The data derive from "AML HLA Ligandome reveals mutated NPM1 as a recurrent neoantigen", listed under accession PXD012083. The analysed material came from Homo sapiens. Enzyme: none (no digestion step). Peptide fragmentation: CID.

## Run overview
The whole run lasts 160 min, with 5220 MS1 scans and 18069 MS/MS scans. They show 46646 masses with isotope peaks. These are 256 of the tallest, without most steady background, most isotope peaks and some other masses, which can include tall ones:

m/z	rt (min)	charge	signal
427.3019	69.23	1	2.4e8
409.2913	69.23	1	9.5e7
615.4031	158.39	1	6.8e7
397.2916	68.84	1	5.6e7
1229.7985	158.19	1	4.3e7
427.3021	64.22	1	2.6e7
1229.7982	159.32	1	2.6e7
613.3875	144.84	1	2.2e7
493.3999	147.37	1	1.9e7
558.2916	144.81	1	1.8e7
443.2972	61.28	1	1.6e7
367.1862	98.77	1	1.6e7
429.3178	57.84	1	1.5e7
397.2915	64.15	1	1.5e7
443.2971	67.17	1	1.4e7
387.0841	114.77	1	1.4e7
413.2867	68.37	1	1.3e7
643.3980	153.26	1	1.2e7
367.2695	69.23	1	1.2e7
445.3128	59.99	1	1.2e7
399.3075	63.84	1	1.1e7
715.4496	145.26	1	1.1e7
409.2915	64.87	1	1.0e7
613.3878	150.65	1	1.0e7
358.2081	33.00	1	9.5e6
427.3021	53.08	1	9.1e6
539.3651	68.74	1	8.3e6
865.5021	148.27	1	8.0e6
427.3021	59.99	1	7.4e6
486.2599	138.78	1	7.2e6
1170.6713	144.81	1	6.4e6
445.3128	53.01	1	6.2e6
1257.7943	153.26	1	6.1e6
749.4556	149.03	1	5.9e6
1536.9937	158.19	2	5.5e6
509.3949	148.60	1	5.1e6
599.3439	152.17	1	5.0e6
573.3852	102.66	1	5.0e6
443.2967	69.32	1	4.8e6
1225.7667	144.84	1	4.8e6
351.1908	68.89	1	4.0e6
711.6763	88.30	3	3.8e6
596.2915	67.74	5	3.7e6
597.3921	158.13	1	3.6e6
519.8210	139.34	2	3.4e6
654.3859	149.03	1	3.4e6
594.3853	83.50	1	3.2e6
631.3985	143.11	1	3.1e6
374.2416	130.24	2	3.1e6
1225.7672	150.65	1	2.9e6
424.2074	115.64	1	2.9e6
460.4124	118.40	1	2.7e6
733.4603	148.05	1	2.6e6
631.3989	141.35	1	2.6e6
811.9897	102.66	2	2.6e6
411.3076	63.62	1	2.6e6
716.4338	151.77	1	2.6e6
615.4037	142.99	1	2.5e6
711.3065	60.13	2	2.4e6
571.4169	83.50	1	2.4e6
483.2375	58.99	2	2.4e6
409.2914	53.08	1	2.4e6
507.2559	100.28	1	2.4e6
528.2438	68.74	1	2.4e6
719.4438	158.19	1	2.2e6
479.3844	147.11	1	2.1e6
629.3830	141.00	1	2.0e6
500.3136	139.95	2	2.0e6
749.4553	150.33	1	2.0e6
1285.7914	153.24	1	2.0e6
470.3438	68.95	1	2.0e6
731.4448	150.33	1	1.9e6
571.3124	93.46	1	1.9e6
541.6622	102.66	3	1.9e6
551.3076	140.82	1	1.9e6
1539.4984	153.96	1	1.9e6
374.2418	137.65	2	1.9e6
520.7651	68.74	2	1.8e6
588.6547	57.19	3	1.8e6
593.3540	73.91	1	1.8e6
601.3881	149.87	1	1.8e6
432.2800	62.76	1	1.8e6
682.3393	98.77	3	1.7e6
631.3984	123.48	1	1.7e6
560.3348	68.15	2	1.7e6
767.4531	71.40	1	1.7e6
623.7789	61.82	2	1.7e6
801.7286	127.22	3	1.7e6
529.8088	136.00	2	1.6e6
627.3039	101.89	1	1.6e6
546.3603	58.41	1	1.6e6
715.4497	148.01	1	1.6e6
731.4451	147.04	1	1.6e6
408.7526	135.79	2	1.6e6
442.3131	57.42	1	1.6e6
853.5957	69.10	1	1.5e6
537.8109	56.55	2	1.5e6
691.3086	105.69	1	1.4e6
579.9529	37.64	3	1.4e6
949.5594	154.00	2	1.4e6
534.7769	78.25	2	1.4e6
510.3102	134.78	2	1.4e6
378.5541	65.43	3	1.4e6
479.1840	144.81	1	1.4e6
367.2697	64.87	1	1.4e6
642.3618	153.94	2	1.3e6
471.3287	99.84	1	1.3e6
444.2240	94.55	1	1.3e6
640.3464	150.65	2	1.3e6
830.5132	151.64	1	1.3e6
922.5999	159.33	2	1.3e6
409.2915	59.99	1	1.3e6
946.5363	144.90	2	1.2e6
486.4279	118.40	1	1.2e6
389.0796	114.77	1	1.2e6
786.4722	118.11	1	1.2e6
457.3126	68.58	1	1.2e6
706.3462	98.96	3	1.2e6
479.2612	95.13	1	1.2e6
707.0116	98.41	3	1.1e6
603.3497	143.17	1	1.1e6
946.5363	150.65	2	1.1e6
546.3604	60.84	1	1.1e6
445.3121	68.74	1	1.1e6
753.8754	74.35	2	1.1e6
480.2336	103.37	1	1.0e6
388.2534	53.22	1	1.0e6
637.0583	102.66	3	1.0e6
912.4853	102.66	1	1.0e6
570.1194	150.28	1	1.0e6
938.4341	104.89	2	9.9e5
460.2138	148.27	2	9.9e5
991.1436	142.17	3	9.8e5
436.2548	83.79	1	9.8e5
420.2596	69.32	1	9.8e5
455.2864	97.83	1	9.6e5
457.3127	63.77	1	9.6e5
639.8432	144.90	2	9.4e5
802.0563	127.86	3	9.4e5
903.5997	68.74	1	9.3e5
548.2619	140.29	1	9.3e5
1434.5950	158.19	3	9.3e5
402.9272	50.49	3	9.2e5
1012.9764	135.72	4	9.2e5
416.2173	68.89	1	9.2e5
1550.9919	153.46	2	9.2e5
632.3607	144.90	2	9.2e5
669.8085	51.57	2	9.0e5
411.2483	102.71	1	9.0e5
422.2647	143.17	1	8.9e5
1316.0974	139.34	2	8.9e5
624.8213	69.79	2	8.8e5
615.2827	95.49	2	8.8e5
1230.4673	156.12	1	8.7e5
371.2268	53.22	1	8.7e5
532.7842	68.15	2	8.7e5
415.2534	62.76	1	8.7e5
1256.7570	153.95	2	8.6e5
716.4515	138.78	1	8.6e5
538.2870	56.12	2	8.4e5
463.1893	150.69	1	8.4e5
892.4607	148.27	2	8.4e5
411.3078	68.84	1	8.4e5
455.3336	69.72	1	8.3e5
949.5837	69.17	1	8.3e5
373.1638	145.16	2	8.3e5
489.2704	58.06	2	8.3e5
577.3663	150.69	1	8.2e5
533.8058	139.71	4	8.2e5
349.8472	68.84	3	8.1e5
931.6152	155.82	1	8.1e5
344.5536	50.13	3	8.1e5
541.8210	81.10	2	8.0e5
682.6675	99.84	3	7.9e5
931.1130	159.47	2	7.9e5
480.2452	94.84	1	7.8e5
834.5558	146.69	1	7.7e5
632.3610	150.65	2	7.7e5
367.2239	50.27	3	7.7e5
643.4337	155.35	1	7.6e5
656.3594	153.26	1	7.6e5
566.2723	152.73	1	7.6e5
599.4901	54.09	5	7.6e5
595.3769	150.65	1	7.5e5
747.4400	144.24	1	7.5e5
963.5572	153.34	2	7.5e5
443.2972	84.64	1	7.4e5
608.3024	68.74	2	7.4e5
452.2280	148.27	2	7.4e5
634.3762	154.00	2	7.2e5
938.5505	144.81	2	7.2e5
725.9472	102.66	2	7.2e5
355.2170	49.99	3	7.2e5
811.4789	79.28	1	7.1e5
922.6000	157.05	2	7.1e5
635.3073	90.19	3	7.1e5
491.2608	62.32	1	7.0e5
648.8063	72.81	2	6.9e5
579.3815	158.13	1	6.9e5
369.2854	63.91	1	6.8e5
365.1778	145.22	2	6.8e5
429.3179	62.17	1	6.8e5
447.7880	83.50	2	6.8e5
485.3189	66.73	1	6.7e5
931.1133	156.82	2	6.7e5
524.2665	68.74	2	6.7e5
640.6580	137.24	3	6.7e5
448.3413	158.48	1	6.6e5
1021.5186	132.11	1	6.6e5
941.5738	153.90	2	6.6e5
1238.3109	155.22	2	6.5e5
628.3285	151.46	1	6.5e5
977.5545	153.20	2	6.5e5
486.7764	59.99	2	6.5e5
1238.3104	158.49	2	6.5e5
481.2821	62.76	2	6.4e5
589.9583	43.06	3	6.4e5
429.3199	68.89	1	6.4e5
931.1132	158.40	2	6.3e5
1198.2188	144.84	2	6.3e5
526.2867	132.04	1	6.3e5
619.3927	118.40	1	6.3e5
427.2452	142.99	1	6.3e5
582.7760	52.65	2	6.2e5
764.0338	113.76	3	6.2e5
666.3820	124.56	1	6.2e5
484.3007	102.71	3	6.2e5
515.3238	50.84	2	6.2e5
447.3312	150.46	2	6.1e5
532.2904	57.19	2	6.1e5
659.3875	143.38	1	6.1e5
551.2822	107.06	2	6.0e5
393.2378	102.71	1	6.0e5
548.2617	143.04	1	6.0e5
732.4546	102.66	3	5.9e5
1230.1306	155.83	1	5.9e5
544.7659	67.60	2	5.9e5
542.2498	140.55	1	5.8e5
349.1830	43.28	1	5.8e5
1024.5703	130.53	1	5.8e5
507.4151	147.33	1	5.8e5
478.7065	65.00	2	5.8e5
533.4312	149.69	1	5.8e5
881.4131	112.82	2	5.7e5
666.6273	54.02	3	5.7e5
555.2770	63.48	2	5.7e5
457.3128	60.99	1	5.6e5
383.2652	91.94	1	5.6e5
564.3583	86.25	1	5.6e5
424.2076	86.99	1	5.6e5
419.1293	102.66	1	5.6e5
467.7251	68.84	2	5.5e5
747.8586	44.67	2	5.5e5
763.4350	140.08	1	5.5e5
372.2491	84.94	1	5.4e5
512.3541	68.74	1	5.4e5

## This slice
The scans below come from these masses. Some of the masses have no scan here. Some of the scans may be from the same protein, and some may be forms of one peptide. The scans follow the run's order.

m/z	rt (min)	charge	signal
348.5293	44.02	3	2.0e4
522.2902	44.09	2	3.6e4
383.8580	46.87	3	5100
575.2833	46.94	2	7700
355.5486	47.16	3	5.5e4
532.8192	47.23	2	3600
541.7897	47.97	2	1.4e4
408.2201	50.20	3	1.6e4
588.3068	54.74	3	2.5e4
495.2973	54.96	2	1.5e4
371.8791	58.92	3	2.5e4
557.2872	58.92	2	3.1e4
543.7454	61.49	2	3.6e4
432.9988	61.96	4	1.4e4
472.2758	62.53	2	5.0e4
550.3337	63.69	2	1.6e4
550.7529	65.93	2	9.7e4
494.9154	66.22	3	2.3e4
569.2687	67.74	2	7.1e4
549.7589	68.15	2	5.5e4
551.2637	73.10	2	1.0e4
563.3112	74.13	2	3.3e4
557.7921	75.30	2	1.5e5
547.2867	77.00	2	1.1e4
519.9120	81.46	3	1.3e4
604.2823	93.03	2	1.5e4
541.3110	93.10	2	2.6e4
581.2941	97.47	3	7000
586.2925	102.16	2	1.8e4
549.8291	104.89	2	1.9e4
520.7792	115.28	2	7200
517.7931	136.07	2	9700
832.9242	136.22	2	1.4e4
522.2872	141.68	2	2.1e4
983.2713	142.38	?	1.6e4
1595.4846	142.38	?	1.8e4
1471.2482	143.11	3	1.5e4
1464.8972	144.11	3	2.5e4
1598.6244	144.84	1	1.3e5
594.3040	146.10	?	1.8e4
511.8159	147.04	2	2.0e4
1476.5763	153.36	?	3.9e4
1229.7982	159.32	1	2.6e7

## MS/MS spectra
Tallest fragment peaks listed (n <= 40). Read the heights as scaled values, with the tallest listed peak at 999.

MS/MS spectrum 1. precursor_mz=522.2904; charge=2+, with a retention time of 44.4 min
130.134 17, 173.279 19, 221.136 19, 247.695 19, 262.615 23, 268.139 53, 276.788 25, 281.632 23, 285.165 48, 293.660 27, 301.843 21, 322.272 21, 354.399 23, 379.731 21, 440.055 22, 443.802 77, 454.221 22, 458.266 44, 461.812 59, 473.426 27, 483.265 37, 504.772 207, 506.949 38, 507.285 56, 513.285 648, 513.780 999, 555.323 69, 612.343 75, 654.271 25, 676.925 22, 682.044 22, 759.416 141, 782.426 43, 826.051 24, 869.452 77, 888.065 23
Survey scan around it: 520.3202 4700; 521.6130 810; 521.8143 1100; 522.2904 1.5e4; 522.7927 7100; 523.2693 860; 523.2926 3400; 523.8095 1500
Proposed sequence: QRFGPPVSR, firm
From: EKC/KEOPS complex subunit LAGE3 (LAGE3, Q14657)
Ion assignments: 268.139 = b2-NH3 | 285.165 = b2 | 293.660 = b5 2+ | 458.266 = y4 | 513.285 = precursor-H2O 2+ | 513.780 = precursor-NH3 2+ | 555.323 = y5 | 612.343 = y6 | 759.416 = y7 | 782.426 = b7 | 869.452 = b8

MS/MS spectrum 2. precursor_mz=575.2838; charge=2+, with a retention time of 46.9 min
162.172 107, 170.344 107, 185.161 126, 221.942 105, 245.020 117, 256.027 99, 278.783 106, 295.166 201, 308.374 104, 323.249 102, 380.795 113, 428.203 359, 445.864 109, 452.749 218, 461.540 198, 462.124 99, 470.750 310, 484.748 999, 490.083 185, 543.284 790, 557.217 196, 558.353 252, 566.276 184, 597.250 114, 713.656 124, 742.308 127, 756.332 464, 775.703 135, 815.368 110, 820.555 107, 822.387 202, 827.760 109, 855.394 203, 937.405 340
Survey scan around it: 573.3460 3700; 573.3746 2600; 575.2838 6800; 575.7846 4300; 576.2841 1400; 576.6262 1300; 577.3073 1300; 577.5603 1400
Proposed sequence: IVDKHM(ox)DLY, firm
From: Putative ATP-dependent RNA helicase TDRD12 (TDRD12, Q587J7)
Ion assignments: 295.166 = y2 | 428.203 = b7 2+ | 484.748 = b8 2+ | 543.284 = precursor-CH4SO 2+ | 557.217 = y4 | 566.276 = precursor-H2O 2+ | 822.387 = y6 | 855.394 = b7 | 937.405 = y7

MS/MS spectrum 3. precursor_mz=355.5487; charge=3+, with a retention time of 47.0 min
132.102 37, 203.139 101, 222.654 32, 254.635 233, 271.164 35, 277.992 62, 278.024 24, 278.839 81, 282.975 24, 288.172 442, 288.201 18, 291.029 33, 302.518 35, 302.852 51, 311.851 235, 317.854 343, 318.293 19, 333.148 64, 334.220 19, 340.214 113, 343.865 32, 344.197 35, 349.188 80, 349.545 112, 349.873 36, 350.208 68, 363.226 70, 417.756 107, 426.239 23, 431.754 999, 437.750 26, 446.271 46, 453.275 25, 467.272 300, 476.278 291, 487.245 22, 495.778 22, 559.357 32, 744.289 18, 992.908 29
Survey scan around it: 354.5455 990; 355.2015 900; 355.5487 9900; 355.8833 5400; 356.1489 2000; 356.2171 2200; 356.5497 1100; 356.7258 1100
Proposed sequence: RRVEIAHAL, firm
From: Homeobox protein Hox-B4 (HOXB4, P17483)
Ion assignments: 132.102 = y1 | 203.139 = y2 | 271.164 = b4 2+ | 349.545 = precursor-H2O 3+ | 349.873 = precursor-NH3 3+ | 363.226 = b6 2+ | 431.754 = b7 2+ | 467.272 = b8 2+

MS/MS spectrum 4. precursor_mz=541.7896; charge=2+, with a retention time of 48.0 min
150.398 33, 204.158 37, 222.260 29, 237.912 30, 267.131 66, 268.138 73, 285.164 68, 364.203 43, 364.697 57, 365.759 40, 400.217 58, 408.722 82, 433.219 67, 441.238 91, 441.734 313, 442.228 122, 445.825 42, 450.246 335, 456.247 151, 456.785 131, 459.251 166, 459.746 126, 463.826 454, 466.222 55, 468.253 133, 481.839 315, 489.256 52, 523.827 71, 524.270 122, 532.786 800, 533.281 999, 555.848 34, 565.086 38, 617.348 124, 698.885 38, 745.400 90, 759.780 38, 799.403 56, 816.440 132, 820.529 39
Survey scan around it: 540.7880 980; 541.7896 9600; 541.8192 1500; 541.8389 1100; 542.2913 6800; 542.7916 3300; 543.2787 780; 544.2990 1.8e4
Proposed sequence: QRFGKQATF, firm
From: Death domain-containing protein CRADD (CRADD, P78560)
Ion assignments: 267.131 = y2 | 268.138 = b2-NH3 | 285.164 = b2 | 364.203 = b6-H2O 2+ | 364.697 = b6-NH3 2+ | 400.217 = b7-NH3 2+ | 408.722 = b7 2+ | 450.246 = b8-H2O 2+ | 459.251 = b8 2+ | 466.222 = y4 | 489.256 = b4 | 532.786 = precursor-H2O 2+ | 533.281 = precursor-NH3 2+ | 617.348 = b5 | 745.400 = b6 | 799.403 = b7-NH3 | 816.440 = b7

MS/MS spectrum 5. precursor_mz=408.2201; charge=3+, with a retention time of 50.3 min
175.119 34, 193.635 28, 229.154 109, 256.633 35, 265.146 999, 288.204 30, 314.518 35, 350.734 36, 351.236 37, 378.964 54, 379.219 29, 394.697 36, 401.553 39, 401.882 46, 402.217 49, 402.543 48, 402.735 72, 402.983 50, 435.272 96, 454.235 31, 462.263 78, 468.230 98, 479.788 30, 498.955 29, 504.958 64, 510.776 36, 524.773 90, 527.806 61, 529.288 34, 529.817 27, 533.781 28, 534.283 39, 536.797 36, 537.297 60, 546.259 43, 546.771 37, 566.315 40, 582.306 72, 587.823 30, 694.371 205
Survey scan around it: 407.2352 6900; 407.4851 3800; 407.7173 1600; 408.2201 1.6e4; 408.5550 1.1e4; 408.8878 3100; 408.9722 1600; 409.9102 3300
Proposed sequence: RRTDQMFLR, firm
From: Protein phosphatase 1F (PPM1F, P49593)
Ion assignments: 175.119 = y1 | 256.633 = b4-NH3 2+ | 265.146 = b4 2+ | 288.204 = y2 | 394.697 = b6 2+ | 402.217 = precursor-H2O 3+ | 402.543 = precursor-NH3 3+ | 435.272 = y3 | 468.230 = b7 2+ | 524.773 = b8 2+ | 529.288 = b4 | 533.781 = y8 2+ | 566.315 = y4 | 694.371 = y5

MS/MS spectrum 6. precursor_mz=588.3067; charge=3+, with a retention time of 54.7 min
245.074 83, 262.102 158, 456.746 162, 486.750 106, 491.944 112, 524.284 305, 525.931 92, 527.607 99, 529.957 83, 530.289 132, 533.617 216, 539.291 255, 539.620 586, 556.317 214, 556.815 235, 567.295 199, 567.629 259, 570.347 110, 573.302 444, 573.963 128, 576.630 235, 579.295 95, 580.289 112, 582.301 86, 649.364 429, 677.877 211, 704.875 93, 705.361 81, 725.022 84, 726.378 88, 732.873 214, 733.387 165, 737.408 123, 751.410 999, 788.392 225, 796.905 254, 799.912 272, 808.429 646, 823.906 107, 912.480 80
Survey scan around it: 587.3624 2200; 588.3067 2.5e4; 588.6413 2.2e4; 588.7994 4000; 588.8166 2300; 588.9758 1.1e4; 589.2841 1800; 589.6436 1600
Proposed sequence: GIQKDRVDKSAVGFNE, good
From: Hematopoietic lineage cell-specific protein (HCLS1, P14317)
Ion assignments: 245.074 = y2-NH3 | 262.102 = y2 | 456.746 = b8 2+ | 524.284 = b5-H2O | 582.301 = precursor-H2O 3+ | 649.364 = b12 2+ | 677.877 = b13 2+ | 732.873 = y13 2+ | 751.410 = b14 2+ | 788.392 = y14-NH3 2+ | 796.905 = y14 2+ | 799.912 = b15-NH3 2+ | 808.429 = b15 2+ | 912.480 = b8

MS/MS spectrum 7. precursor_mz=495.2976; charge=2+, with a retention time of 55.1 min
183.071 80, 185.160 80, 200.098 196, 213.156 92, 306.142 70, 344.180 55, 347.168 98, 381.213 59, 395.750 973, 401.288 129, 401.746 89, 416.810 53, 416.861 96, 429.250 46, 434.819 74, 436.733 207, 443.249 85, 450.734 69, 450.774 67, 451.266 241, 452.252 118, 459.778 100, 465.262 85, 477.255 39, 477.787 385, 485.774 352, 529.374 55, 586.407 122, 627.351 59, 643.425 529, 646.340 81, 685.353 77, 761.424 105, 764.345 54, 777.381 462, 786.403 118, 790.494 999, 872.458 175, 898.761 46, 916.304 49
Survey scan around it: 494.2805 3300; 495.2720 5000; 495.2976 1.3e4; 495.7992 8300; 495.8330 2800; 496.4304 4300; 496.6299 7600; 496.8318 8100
Proposed sequence: AQFGGKILR, firm
From: PHD and RING finger domain-containing protein 1 (PHRF1, Q9P1Y6)
Ion assignments: 347.168 = b3 | 395.750 = y7 2+ | 401.288 = y3 | 451.266 = y8-NH3 2+ | 459.778 = y8 2+ | 529.374 = y4 | 586.407 = y5 | 643.425 = y6 | 790.494 = y7

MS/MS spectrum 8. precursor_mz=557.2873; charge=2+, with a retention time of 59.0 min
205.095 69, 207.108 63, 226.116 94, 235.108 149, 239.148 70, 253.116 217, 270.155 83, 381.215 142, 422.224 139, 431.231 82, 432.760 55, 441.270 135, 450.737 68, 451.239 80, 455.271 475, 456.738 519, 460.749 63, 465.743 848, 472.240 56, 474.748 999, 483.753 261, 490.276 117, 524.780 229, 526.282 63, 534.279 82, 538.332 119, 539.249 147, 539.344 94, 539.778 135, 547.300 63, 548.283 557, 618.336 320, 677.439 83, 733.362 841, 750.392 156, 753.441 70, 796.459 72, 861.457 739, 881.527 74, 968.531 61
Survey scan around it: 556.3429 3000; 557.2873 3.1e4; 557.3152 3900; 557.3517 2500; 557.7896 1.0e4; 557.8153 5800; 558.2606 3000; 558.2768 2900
Proposed sequence: VRFSGADKSF, firm
From: Zinc finger MYM-type protein 4 (ZMYM4, Q5VZL5)
Ion assignments: 235.108 = y2-H2O | 239.148 = b2-NH3 | 253.116 = y2 | 381.215 = y3 | 422.224 = b8-H2O 2+ | 431.231 = b8 2+ | 465.743 = b9-H2O 2+ | 474.748 = b9 2+ | 490.276 = b4 | 547.300 = b5 | 548.283 = precursor-H2O 2+ | 618.336 = b6 | 733.362 = b7 | 861.457 = b8

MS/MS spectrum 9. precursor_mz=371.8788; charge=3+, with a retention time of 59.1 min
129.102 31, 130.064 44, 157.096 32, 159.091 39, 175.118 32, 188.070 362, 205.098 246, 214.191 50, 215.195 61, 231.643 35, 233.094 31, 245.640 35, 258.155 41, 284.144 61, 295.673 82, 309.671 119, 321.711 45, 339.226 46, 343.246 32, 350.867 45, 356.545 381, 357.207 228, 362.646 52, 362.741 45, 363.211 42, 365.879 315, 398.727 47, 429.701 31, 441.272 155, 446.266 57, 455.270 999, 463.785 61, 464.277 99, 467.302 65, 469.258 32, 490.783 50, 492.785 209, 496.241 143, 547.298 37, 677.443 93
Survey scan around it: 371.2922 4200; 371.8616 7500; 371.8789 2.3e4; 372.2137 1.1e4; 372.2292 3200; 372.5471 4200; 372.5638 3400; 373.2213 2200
Proposed sequence: TMKKVHALW, firm
From: Tissue factor pathway inhibitor (TFPI, P10646)
Ion assignments: 159.091 = imm. W | 205.098 = y1 | 233.094 = b2 | 363.211 = b6 2+ | 365.879 = precursor-H2O 3+ | 398.727 = b7 2+ | 441.272 = y7 2+ | 446.266 = b8-H2O 2+ | 455.270 = b8 2+

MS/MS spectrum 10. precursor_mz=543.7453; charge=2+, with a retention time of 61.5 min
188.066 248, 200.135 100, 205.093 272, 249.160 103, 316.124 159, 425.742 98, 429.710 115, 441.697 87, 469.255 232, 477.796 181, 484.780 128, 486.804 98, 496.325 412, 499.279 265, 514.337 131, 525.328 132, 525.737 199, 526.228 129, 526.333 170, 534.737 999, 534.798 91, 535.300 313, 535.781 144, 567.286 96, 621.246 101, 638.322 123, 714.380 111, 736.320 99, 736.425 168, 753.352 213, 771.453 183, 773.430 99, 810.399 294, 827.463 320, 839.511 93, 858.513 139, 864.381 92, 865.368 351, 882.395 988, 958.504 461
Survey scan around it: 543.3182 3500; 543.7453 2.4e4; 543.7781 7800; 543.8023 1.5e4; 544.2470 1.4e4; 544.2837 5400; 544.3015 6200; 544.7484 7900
Proposed sequence: QTHVTADEW, firm
From: T-cell surface protein tactile (CD96, P40200)
Ion assignments: 205.093 = y1 | 316.124 = y2-H2O | 441.697 = b8 2+ | 534.737 = precursor-H2O 2+ | 567.286 = b5 | 621.246 = y5 | 638.322 = b6 | 736.320 = b7-NH3 | 753.352 = b7 | 864.381 = b8-H2O | 865.368 = b8-NH3 | 882.395 = b8

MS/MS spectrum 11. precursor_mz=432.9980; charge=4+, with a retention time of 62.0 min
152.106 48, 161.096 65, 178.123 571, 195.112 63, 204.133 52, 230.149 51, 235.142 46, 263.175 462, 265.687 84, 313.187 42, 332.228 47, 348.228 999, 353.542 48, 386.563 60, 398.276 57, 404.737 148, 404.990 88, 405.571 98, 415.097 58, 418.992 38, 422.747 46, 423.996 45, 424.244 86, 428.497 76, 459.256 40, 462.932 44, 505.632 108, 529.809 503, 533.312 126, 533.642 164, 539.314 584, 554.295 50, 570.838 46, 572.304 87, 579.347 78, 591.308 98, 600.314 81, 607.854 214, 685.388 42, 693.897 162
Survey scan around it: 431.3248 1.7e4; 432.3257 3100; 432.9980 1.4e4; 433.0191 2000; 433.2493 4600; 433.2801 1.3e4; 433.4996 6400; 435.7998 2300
Proposed sequence: (ac)-ATKTAGVGRWEVVKKG, firm
From: Transmembrane protein 214 (TMEM214, Q6NUQ4)
Ion assignments: 204.133 = y2 | 230.149 = int(TK) | 265.687 = y5 2+ | 332.228 = y3 | 353.542 = y9 3+ | 386.563 = y10 3+ | 404.737 = y15 4+ | 404.990 = y15 4+ isotope | 405.571 = y11 3+ | 428.497 = precursor-H2O 4+ | 462.932 = y13 3+ | 505.632 = y14 3+ | 529.809 = y9 2+ | 539.314 = y15 3+ | 554.295 = b6-H2O | 572.304 = b6 | 579.347 = y10 2+ | 591.308 = b11-H2O 2+ | 600.314 = b11 2+ | 607.854 = y11 2+ | 685.388 = y13-NH3 2+ | 693.897 = y13 2+

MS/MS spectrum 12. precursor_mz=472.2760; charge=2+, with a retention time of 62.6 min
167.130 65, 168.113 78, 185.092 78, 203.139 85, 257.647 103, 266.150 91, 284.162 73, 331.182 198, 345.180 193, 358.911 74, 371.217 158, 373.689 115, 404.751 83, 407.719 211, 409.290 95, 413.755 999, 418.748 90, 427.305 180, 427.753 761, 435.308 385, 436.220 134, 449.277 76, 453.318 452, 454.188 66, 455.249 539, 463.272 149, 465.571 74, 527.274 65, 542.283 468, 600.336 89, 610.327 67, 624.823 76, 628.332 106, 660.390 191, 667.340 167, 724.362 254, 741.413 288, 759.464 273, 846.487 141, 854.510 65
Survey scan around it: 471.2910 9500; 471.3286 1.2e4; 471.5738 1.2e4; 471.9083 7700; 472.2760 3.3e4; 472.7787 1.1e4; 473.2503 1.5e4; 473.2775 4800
Proposed sequence: PSVSKEILA, firm
From: Immunoglobulin G-binding protein A (spa, P38507, Staphylococcus aureus), a common contaminant
Ion assignments: 185.092 = b2 | 203.139 = y2 | 266.150 = b3-H2O | 284.162 = b3 | 345.180 = int(SKE) | 371.217 = b7 2+ | 418.748 = b8-H2O 2+ | 427.753 = b8 2+ | 463.272 = precursor-H2O 2+ | 600.336 = a6 | 610.327 = b6-H2O | 628.332 = b6 | 660.390 = y6 | 741.413 = b7 | 759.464 = y7 | 846.487 = y8 | 854.510 = b8

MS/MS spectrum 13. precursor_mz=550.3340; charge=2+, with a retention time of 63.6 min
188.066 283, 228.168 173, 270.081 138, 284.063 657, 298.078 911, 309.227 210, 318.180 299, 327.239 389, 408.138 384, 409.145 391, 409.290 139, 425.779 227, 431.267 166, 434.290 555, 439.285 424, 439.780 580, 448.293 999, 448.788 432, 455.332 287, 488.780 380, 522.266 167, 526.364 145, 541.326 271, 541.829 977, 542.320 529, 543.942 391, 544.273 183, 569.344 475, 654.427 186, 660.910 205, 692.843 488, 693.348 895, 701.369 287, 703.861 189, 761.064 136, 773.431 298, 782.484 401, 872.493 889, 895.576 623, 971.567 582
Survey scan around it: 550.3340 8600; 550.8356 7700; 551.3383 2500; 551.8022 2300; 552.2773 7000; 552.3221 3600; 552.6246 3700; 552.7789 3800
Proposed sequence: KVVKAQQLW, firm
From: Ribonucleoside-diphosphate reductase large subunit (RRM1, P23921)
Ion assignments: 228.168 = b2 | 309.227 = b3-H2O | 318.180 = y2 | 327.239 = b3 | 439.285 = b8-H2O 2+ | 439.780 = b8-NH3 2+ | 448.293 = b8 2+ | 455.332 = b4 | 526.364 = b5 | 541.326 = precursor-H2O 2+ | 541.829 = precursor-NH3 2+ | 654.427 = b6 | 773.431 = y6 | 782.484 = b7 | 872.493 = y7 | 895.576 = b8 | 971.567 = y8

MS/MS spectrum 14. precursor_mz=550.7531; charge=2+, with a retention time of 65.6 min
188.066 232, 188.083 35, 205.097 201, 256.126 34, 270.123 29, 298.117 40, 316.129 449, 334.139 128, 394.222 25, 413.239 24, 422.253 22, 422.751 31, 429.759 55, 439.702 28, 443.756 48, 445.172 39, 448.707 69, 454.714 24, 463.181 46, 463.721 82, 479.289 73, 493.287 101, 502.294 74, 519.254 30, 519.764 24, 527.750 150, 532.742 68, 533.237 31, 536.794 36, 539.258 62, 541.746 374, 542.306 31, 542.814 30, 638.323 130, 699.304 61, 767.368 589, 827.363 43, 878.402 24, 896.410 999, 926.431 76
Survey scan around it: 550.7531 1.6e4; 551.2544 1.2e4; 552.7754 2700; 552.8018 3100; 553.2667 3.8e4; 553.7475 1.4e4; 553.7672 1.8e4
Proposed sequence: SSVQHVEEW, firm
From: Integrin alpha-E (ITGAE, P38570)
Ion assignments: 205.097 = y1 | 256.126 = b3-H2O | 316.129 = y2-H2O | 334.139 = y2 | 439.702 = b8-H2O 2+ | 445.172 = y3-H2O | 448.707 = b8 2+ | 454.714 = y7-H2O 2+ | 463.181 = y3 | 463.721 = y7 2+ | 539.258 = b5 | 541.746 = precursor-H2O 2+ | 638.323 = b6 | 699.304 = y5 | 767.368 = b7 | 827.363 = y6 | 878.402 = b8-H2O | 896.410 = b8 | 926.431 = y7

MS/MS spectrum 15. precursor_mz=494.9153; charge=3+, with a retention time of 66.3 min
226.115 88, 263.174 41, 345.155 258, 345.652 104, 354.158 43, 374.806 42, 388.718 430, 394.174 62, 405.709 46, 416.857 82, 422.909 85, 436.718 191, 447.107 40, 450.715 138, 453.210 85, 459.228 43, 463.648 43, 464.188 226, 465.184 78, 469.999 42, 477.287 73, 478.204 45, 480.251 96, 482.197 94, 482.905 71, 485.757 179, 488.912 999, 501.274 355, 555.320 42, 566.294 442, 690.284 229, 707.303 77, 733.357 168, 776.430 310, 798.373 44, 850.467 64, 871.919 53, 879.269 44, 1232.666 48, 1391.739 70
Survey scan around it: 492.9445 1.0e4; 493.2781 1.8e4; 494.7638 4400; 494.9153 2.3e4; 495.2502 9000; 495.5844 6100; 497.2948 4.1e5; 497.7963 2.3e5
Proposed sequence: QTDHPQPILDRY, good
From: Integrin alpha-E (ITGAE, P38570)
Ion assignments: 345.155 = b6-H2O 2+ | 354.158 = b6 2+ | 388.718 = y6 2+ | 394.174 = b7-NH3 2+ | 450.715 = b8-NH3 2+ | 453.210 = y3 | 459.228 = b8 2+ | 464.188 = b4-H2O | 478.204 = int(DHPQ) | 482.197 = b4 | 488.912 = precursor-H2O 3+ | 501.274 = y8 2+ | 566.294 = y4 | 690.284 = b6-NH3 | 707.303 = b6 | 776.430 = y6

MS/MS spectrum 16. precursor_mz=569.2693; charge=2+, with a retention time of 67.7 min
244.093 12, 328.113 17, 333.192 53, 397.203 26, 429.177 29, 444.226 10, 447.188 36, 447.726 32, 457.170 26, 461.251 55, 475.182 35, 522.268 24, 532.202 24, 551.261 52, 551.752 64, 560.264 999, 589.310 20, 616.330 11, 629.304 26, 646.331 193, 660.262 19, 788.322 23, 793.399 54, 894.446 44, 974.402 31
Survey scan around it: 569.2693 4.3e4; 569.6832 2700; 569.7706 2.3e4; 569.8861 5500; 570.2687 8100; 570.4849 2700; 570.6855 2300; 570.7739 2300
Proposed sequence: QDTFGQQWK, firm
From: Heterogeneous nuclear ribonucleoprotein Q (SYNCRIP, O60506)
Ion assignments: 244.093 = b2 | 328.113 = b3-NH3 | 333.192 = y2 | 397.203 = y6 2+ | 444.226 = y3-NH3 | 447.726 = y7 2+ | 461.251 = y3 | 475.182 = b4-NH3 | 532.202 = b5-NH3 | 560.264 = precursor-H2O 2+ | 589.310 = y4 | 629.304 = y5-NH3 | 646.331 = y5 | 660.262 = b6-NH3 | 788.322 = b7-NH3 | 793.399 = y6 | 894.446 = y7 | 974.402 = b8-NH3

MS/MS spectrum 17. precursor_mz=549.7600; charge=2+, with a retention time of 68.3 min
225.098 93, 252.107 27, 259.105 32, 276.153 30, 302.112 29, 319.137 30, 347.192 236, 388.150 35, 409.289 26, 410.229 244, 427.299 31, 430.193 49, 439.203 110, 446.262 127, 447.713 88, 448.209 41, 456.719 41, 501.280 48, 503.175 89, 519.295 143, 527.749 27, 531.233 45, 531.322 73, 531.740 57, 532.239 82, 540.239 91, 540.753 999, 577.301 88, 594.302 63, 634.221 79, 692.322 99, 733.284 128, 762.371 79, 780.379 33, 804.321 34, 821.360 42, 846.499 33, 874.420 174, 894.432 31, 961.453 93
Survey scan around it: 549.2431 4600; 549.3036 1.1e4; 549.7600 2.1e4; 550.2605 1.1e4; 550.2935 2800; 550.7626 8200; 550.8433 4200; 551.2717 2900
Proposed sequence: HSGPSKWNW, firm
From: ATP-dependent RNA helicase DDX42 (DDX42, Q86XP3)
Ion assignments: 225.098 = b2 | 302.112 = y2-NH3 | 319.137 = y2 | 439.203 = b8-NH3 2+ | 447.713 = b8 2+ | 540.753 = precursor-H2O 2+ | 594.302 = b6 | 762.371 = b7-H2O | 780.379 = b7 | 874.420 = y7 | 894.432 = b8 | 961.453 = y8

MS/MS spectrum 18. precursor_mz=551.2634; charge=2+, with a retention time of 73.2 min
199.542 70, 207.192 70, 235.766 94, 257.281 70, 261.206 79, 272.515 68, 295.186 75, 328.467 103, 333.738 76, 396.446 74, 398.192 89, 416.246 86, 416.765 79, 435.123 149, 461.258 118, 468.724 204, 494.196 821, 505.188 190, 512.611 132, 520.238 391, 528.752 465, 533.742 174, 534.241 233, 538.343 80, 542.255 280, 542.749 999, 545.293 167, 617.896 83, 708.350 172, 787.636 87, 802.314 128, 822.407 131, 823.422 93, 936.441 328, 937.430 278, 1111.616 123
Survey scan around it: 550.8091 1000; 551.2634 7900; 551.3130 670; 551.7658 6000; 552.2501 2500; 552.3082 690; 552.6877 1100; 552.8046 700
Proposed sequence: KSLSEYNNF, firm
From: DNA-directed RNA polymerase II subunit RPB1 (POLR2A, P24928)
Ion assignments: 416.246 = b4 | 468.724 = b8 2+ | 542.255 = precursor-H2O 2+ | 542.749 = precursor-NH3 2+ | 545.293 = b5 | 708.350 = b6 | 822.407 = b7 | 936.441 = b8

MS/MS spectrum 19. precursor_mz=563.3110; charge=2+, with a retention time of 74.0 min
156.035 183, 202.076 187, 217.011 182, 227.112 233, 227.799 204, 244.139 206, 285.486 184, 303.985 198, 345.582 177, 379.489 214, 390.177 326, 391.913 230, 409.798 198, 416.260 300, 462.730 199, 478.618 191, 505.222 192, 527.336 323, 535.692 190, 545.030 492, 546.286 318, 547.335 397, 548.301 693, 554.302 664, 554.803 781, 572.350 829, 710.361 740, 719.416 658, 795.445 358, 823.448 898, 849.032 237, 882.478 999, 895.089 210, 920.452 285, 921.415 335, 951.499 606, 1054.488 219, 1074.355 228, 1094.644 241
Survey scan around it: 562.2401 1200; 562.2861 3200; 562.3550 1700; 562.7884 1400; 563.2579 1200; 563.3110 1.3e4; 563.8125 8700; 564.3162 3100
Proposed sequence: SRYFGVLQR, firm
From: Nurim (NRM, Q8IXM6)
Ion assignments: 227.112 = b2-NH3 | 244.139 = b2 | 390.177 = b3-NH3 | 416.260 = y3 | 554.302 = precursor-H2O 2+ | 554.803 = precursor-NH3 2+ | 572.350 = y5 | 710.361 = b6 | 719.416 = y6 | 795.445 = a7 | 823.448 = b7 | 882.478 = y7 | 951.499 = b8

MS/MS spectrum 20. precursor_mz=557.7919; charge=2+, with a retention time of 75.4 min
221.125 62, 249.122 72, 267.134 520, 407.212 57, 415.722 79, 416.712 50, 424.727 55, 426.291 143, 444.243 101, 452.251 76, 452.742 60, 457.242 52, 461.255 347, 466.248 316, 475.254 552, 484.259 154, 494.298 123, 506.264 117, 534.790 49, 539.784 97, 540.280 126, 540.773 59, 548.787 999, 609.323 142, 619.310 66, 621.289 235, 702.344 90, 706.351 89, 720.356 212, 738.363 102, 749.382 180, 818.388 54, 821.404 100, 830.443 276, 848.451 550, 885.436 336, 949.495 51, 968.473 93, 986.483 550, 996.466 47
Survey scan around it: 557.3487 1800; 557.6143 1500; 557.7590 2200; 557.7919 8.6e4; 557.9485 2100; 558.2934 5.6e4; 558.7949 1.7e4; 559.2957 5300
Proposed sequence: KTFEDKVTF, firm
From: von Willebrand factor A domain-containing protein 5A (VWA5A, O00534)
Ion assignments: 249.122 = y2-H2O | 267.134 = y2 | 415.722 = b7-H2O 2+ | 424.727 = b7 2+ | 444.243 = int(DKVT) | 466.248 = b8-H2O 2+ | 475.254 = b8 2+ | 494.298 = y4 | 506.264 = b4 | 548.787 = precursor-H2O 2+ | 609.323 = y5 | 621.289 = b5 | 720.356 = y6-H2O | 738.363 = y6 | 749.382 = b6 | 830.443 = b7-H2O | 848.451 = b7 | 885.436 = y7 | 949.495 = b8 | 968.473 = y8-H2O | 986.483 = y8

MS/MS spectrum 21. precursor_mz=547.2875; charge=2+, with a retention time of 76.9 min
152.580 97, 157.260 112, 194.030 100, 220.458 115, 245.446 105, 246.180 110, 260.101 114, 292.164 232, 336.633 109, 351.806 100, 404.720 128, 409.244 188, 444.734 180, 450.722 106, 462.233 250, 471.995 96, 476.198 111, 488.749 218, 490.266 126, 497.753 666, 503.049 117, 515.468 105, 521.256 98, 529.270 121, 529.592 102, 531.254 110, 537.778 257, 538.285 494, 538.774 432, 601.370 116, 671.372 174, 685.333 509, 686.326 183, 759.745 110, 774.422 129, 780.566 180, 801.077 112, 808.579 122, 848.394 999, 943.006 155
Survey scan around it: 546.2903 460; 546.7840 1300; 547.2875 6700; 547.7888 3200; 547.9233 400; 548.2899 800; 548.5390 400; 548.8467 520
Proposed sequence: GLDHYVYKV, good
From: Probable helicase with zinc finger domain (HELZ, P42694)
Ion assignments: 246.180 = y2 | 292.164 = int(YK) | 404.720 = y6 2+ | 409.244 = y3 | 462.233 = y7 2+ | 488.749 = b8 2+ | 538.285 = precursor-H2O 2+ | 538.774 = precursor-NH3 2+ | 671.372 = y5 | 685.333 = b6 | 848.394 = b7

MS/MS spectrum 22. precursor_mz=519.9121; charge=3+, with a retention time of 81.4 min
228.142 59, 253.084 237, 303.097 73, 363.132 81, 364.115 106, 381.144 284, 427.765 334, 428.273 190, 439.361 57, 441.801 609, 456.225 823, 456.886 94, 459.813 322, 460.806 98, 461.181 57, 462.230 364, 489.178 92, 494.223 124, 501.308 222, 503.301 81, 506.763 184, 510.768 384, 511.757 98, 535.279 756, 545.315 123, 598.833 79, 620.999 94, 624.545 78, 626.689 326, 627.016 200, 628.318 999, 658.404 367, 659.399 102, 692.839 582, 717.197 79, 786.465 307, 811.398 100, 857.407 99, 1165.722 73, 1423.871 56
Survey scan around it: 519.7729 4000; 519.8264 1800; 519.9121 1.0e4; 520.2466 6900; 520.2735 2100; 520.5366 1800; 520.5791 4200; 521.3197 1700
Proposed sequence: (ac)-MEWGSESAAVRRH, good
From: Endoplasmic reticulum metallopeptidase 1 (ERMP1, Q7Z2K6)
Ion assignments: 303.097 = b2 | 461.181 = a3 | 462.230 = y12 3+ | 489.178 = b3 | 506.763 = y9 2+ | 535.279 = y10 2+ | 628.318 = y11 2+ | 692.839 = y12 2+
Another precursor seems to contribute: ARFGLIQSM(ox) (2+), giving 253.084 = y2 | 381.144 = y3 | 494.223 = y4 | 545.315 = b5 | 658.404 = b6 | 786.465 = b7 | 811.398 = y7

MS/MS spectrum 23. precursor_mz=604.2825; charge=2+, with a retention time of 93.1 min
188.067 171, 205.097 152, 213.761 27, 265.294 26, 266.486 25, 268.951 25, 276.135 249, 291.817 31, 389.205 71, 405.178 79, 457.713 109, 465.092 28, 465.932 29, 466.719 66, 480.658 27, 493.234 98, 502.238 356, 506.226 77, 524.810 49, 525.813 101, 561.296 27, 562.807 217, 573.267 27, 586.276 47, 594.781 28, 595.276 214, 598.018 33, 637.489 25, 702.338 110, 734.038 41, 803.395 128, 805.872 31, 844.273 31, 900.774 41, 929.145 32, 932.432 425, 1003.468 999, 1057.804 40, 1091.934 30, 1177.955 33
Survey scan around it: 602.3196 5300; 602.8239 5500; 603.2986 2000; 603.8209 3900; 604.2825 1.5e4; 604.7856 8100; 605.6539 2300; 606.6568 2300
Proposed sequence: RTTDDLTEAW, good
From: Glia maturation factor gamma (GMFG, O60234)
Ion assignments: 205.097 = y1 | 276.135 = y2 | 405.178 = y3 | 457.713 = b8-H2O 2+ | 466.719 = b8 2+ | 493.234 = b9-H2O 2+ | 502.238 = b9 2+ | 506.226 = y4 | 595.276 = precursor-H2O 2+ | 702.338 = b6 | 803.395 = b7 | 932.432 = b8 | 1003.468 = b9

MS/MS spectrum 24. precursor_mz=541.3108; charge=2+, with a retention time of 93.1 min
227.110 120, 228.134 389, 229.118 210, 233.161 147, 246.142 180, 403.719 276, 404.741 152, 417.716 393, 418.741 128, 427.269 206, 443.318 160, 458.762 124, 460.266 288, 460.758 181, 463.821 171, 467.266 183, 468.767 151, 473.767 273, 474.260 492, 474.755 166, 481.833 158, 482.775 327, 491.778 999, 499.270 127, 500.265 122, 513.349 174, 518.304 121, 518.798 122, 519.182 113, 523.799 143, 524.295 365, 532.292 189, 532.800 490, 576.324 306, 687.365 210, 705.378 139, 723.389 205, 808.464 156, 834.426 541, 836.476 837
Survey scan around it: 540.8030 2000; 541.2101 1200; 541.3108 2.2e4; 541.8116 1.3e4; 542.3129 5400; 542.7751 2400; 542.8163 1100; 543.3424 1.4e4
Proposed sequence: SRFGKFIQV, firm
From: Unconventional myosin-IXb (MYO9B, Q13459) (or a close relative)
Ion assignments: 227.110 = b2-NH3 | 228.134 = y2-H2O | 229.118 = y2-NH3 | 246.142 = y2 | 418.741 = b7 2+ | 473.767 = b8-H2O 2+ | 474.260 = b8-NH3 2+ | 482.775 = b8 2+ | 532.800 = precursor-NH3 2+ | 576.324 = b5 | 705.378 = b6-H2O | 723.389 = b6 | 836.476 = b7

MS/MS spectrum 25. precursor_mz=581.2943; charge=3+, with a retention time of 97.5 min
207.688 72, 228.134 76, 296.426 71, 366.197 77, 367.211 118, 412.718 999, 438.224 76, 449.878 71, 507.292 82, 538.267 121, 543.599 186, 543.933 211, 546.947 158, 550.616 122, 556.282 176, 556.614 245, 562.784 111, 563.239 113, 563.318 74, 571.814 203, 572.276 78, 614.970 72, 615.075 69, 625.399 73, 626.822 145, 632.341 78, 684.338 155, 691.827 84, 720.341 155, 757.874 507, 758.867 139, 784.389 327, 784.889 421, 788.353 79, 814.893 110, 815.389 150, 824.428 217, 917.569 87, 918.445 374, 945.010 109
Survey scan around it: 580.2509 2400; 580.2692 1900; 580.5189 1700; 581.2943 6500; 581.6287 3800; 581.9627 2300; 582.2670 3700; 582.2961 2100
Proposed sequence: INFDKYHPGYFGKVG, firm
From: Large ribosomal subunit protein uL15 (RPL27A, P46776)
Ion assignments: 228.134 = b2 | 412.718 = y8 2+ | 507.292 = y5 | 543.599 = y14 3+ | 543.933 = y14 3+ isotope | 562.784 = y10 2+ | 626.822 = y11 2+ | 684.338 = y12 2+ | 691.827 = b11 2+ | 720.341 = b12 2+ | 757.874 = y13 2+ | 784.389 = b13 2+ | 784.889 = b13 2+ isotope | 814.893 = y14 2+ | 815.389 = y14 2+ isotope | 824.428 = y8 | 918.445 = b7

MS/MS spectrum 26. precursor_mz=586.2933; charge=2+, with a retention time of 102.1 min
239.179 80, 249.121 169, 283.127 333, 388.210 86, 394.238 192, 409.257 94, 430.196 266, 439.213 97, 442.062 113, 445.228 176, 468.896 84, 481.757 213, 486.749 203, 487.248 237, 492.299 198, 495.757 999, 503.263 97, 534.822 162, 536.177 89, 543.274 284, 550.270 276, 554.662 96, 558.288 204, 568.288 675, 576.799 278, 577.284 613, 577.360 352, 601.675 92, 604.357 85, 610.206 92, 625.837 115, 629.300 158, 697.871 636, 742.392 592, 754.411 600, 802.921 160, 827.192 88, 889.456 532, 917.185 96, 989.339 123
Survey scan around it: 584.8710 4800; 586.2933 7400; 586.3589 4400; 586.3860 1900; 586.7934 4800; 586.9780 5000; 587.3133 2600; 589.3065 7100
Proposed sequence: KTDHFIFTY, fair
From: Leucine-rich repeat-containing protein 42 (LRRC42, Q9Y546), if the peptide is right
Ion assignments: 249.121 = int(FT) | 283.127 = y2 | 430.196 = y3 | 445.228 = b7 2+ | 486.749 = b8-H2O 2+ | 487.248 = b8-NH3 2+ | 495.757 = b8 2+ | 543.274 = y4 | 577.284 = precursor-H2O 2+ | 629.300 = b5 | 742.392 = b6 | 889.456 = b7

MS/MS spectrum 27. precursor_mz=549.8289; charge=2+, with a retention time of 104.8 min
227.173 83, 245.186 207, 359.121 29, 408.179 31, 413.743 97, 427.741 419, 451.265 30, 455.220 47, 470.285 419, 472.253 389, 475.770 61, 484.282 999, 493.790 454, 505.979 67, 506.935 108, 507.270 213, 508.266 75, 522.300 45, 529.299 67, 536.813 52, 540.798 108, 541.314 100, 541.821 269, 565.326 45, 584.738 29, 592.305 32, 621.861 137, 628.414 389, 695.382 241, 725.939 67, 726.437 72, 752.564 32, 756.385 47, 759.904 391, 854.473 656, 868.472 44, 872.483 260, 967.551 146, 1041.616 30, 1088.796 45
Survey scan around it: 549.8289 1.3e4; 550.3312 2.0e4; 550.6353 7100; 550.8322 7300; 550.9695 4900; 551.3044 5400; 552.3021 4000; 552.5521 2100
Proposed sequence: ILDERQVLL, firm
From: Integrin alpha-E (ITGAE, P38570)
Ion assignments: 227.173 = b2 | 245.186 = y2 | 427.741 = b7 2+ | 475.770 = b8-NH3 2+ | 484.282 = b8 2+ | 541.314 = precursor-NH3 2+ | 628.414 = y5 | 854.473 = b7 | 872.483 = y7 | 967.551 = b8

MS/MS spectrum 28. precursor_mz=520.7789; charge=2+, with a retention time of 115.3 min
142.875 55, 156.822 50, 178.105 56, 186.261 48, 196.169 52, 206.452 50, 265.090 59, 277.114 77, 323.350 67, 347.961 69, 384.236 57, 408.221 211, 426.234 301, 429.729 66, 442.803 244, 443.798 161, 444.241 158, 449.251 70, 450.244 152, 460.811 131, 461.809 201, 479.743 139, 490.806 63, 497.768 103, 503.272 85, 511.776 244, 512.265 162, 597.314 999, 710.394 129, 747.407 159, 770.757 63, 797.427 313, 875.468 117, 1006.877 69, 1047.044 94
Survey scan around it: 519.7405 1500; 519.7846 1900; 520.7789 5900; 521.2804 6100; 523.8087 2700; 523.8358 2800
Proposed sequence: GSVSIFRQF, firm
From: Kelch-like protein 21 (KLHL21, Q9UJP4)
Ion assignments: 277.114 = y2-NH3 | 426.234 = b5-H2O | 429.729 = b8-NH3 2+ | 444.241 = b5 | 450.244 = y3 | 511.776 = precursor-H2O 2+ | 512.265 = precursor-NH3 2+ | 597.314 = y4 | 710.394 = y5 | 747.407 = b7 | 797.427 = y6 | 875.468 = b8

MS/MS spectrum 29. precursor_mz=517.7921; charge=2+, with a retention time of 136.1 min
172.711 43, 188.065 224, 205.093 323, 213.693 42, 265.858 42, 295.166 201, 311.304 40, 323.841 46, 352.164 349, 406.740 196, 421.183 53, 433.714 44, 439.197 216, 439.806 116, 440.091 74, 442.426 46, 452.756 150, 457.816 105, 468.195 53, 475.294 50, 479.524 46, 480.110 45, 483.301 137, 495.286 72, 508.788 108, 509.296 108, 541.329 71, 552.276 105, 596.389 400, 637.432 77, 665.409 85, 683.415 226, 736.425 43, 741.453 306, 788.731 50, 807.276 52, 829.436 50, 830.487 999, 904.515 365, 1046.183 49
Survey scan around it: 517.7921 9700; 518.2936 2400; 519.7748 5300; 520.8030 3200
Proposed sequence: RAIAALSFW, firm
From: TraB domain-containing protein (TRABD, Q9H4I3)
Ion assignments: 205.093 = y1 | 352.164 = y2 | 406.740 = b8-H2O 2+ | 421.183 = y3-H2O | 439.197 = y3 | 483.301 = b5 | 508.788 = precursor-H2O 2+ | 552.276 = y4 | 596.389 = b6 | 665.409 = b7-H2O | 683.415 = b7 | 830.487 = b8

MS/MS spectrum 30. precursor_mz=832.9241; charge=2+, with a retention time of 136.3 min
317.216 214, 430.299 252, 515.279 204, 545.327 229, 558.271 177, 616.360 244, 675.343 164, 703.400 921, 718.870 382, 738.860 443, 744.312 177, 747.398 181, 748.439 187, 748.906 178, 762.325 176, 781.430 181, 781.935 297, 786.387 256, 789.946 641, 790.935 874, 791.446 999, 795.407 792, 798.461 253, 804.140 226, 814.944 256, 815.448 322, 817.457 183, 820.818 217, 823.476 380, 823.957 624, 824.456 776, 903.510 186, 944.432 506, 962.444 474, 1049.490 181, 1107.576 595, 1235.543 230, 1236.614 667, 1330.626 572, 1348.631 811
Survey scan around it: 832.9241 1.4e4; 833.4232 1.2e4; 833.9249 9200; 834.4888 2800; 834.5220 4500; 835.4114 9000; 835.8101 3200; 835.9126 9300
Proposed sequence: DLSIEGM(ox)SISADLKLG, firm
From: Bactericidal permeability-increasing protein (BPI, P17213)
Ion assignments: 317.216 = y3 | 430.299 = y4 | 545.327 = y5 | 558.271 = b5 | 616.360 = y6 | 675.343 = y13 2+ | 703.400 = y7 | 718.870 = y14 2+ | 738.860 = b14 2+ | 744.312 = b7-H2O | 762.325 = b7 | 786.387 = b15-H2O 2+ | 795.407 = b15 2+ | 798.461 = y8-H2O | 903.510 = y9 | 944.432 = b9-H2O | 962.444 = b9 | 1049.490 = b10 | 1107.576 = y11 | 1235.543 = b12 | 1236.614 = y12 | 1330.626 = b13-H2O | 1348.631 = b13

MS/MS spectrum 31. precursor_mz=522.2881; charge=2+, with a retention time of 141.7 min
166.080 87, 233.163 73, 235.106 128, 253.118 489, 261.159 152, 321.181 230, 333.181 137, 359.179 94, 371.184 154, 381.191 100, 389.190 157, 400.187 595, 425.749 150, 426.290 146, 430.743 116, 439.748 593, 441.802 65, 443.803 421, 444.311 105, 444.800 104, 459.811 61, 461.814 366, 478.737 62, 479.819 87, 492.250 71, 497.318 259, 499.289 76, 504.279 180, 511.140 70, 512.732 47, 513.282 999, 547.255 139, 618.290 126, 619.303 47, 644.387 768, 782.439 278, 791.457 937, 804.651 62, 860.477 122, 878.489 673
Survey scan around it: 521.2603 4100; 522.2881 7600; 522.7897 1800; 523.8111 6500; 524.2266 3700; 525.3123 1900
Proposed sequence: GRIVAFFSF, firm
From: Bcl-2-like protein 1 (BCL2L1, Q07817)
Ion assignments: 235.106 = y2-H2O | 253.118 = y2 | 400.187 = y3 | 430.743 = b8-H2O 2+ | 439.748 = b8 2+ | 497.318 = b5 | 513.282 = precursor-H2O 2+ | 547.255 = y4 | 618.290 = y5 | 644.387 = b6 | 791.457 = b7 | 860.477 = b8-H2O | 878.489 = b8

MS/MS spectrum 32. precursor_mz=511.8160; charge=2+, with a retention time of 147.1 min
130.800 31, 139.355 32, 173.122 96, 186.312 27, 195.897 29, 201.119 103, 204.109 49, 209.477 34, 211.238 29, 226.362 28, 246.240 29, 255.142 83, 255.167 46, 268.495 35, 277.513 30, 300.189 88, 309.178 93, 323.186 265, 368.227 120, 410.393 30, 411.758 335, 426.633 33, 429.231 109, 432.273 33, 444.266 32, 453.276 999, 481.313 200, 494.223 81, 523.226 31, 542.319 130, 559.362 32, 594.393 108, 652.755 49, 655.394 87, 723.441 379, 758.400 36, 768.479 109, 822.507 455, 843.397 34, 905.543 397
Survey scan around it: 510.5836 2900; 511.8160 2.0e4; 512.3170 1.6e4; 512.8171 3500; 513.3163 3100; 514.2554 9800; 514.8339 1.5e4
Proposed sequence: SLVEIILHV, firm
From: 26S proteasome non-ATPase regulatory subunit 13 (PSMD13, Q9UNM6)
Ion assignments: 255.142 = y2 | 300.189 = b3 | 368.227 = y3 | 411.758 = y7 2+ | 429.231 = b4 | 444.266 = b8-H2O 2+ | 453.276 = b8 2+ | 481.313 = y4 | 542.319 = b5 | 594.393 = y5 | 655.394 = b6 | 723.441 = y6 | 768.479 = b7 | 822.507 = y7 | 905.543 = b8

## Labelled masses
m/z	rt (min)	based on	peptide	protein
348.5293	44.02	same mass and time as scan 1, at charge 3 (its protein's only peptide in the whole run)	QRFGPPVSR	LAGE3 (rests on one peptide)
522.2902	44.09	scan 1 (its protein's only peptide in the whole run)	QRFGPPVSR	LAGE3 (rests on one peptide)
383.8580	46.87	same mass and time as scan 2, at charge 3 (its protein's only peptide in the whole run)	IVDKHM(ox)DLY	TDRD12 (rests on one peptide)
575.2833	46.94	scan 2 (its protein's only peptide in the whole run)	IVDKHM(ox)DLY	TDRD12 (rests on one peptide)
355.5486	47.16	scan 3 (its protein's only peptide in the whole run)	RRVEIAHAL	HOXB4 (rests on one peptide)
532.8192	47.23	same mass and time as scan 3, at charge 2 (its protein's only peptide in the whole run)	RRVEIAHAL	HOXB4 (rests on one peptide)
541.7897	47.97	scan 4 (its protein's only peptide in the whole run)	QRFGKQATF	CRADD (rests on one peptide)
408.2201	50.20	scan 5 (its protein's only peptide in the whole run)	RRTDQMFLR	PPM1F (rests on one peptide)
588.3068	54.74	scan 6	GIQKDRVDKSAVGFNE	HCLS1
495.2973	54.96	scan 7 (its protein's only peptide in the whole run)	AQFGGKILR	PHRF1 (rests on one peptide)
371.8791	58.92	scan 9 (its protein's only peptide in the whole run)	TMKKVHALW	TFPI (rests on one peptide)
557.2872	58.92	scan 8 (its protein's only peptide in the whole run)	VRFSGADKSF	ZMYM4 (rests on one peptide)
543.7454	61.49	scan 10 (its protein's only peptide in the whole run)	QTHVTADEW	CD96 (rests on one peptide)
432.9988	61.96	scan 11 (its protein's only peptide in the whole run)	(ac)-ATKTAGVGRWEVVKKG	TMEM214 (rests on one peptide)
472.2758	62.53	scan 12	PSVSKEILA	spa of Staphylococcus aureus, a contaminant
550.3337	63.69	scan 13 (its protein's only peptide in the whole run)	KVVKAQQLW	RRM1 (rests on one peptide)
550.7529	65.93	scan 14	SSVQHVEEW	ITGAE
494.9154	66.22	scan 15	QTDHPQPILDRY	ITGAE
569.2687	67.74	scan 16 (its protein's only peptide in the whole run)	QDTFGQQWK	SYNCRIP (rests on one peptide)
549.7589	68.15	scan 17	HSGPSKWNW	DDX42
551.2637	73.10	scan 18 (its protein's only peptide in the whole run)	KSLSEYNNF	POLR2A (rests on one peptide)
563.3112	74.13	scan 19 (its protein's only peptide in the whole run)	SRYFGVLQR	NRM (rests on one peptide)
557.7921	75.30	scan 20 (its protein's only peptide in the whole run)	KTFEDKVTF	VWA5A (rests on one peptide)
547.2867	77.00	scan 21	GLDHYVYKV	HELZ
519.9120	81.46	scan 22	(ac)-MEWGSESAAVRRH	ERMP1
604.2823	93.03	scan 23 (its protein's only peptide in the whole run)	RTTDDLTEAW	GMFG (rests on one peptide)
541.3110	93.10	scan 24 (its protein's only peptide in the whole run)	SRFGKFIQV	MYO9B (or a close relative) (rests on one peptide)
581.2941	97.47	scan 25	INFDKYHPGYFGKVG	RPL27A
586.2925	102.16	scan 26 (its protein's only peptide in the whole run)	KTDHFIFTY (uncertain)	LRRC42, if the peptide is right (rests on one peptide)
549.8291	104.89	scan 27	ILDERQVLL	ITGAE
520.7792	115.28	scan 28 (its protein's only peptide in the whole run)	GSVSIFRQF	KLHL21 (rests on one peptide)
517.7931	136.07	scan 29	RAIAALSFW	TRABD
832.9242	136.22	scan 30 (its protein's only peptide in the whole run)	DLSIEGM(ox)SISADLKLG	BPI (rests on one peptide)
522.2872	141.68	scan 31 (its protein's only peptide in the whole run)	GRIVAFFSF	BCL2L1 (rests on one peptide)
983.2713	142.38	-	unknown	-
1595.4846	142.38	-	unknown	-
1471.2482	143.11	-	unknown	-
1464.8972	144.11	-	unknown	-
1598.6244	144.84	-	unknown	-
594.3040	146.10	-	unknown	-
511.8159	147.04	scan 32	SLVEIILHV	PSMD13
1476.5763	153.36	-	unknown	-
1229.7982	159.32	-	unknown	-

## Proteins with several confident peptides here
- Scans 14, 15 and 27: 3 peptides of Integrin alpha-E (ITGAE, P38570). These scans cover residues 410-418, 797-808 and 1044-1052 of its 1179 residues.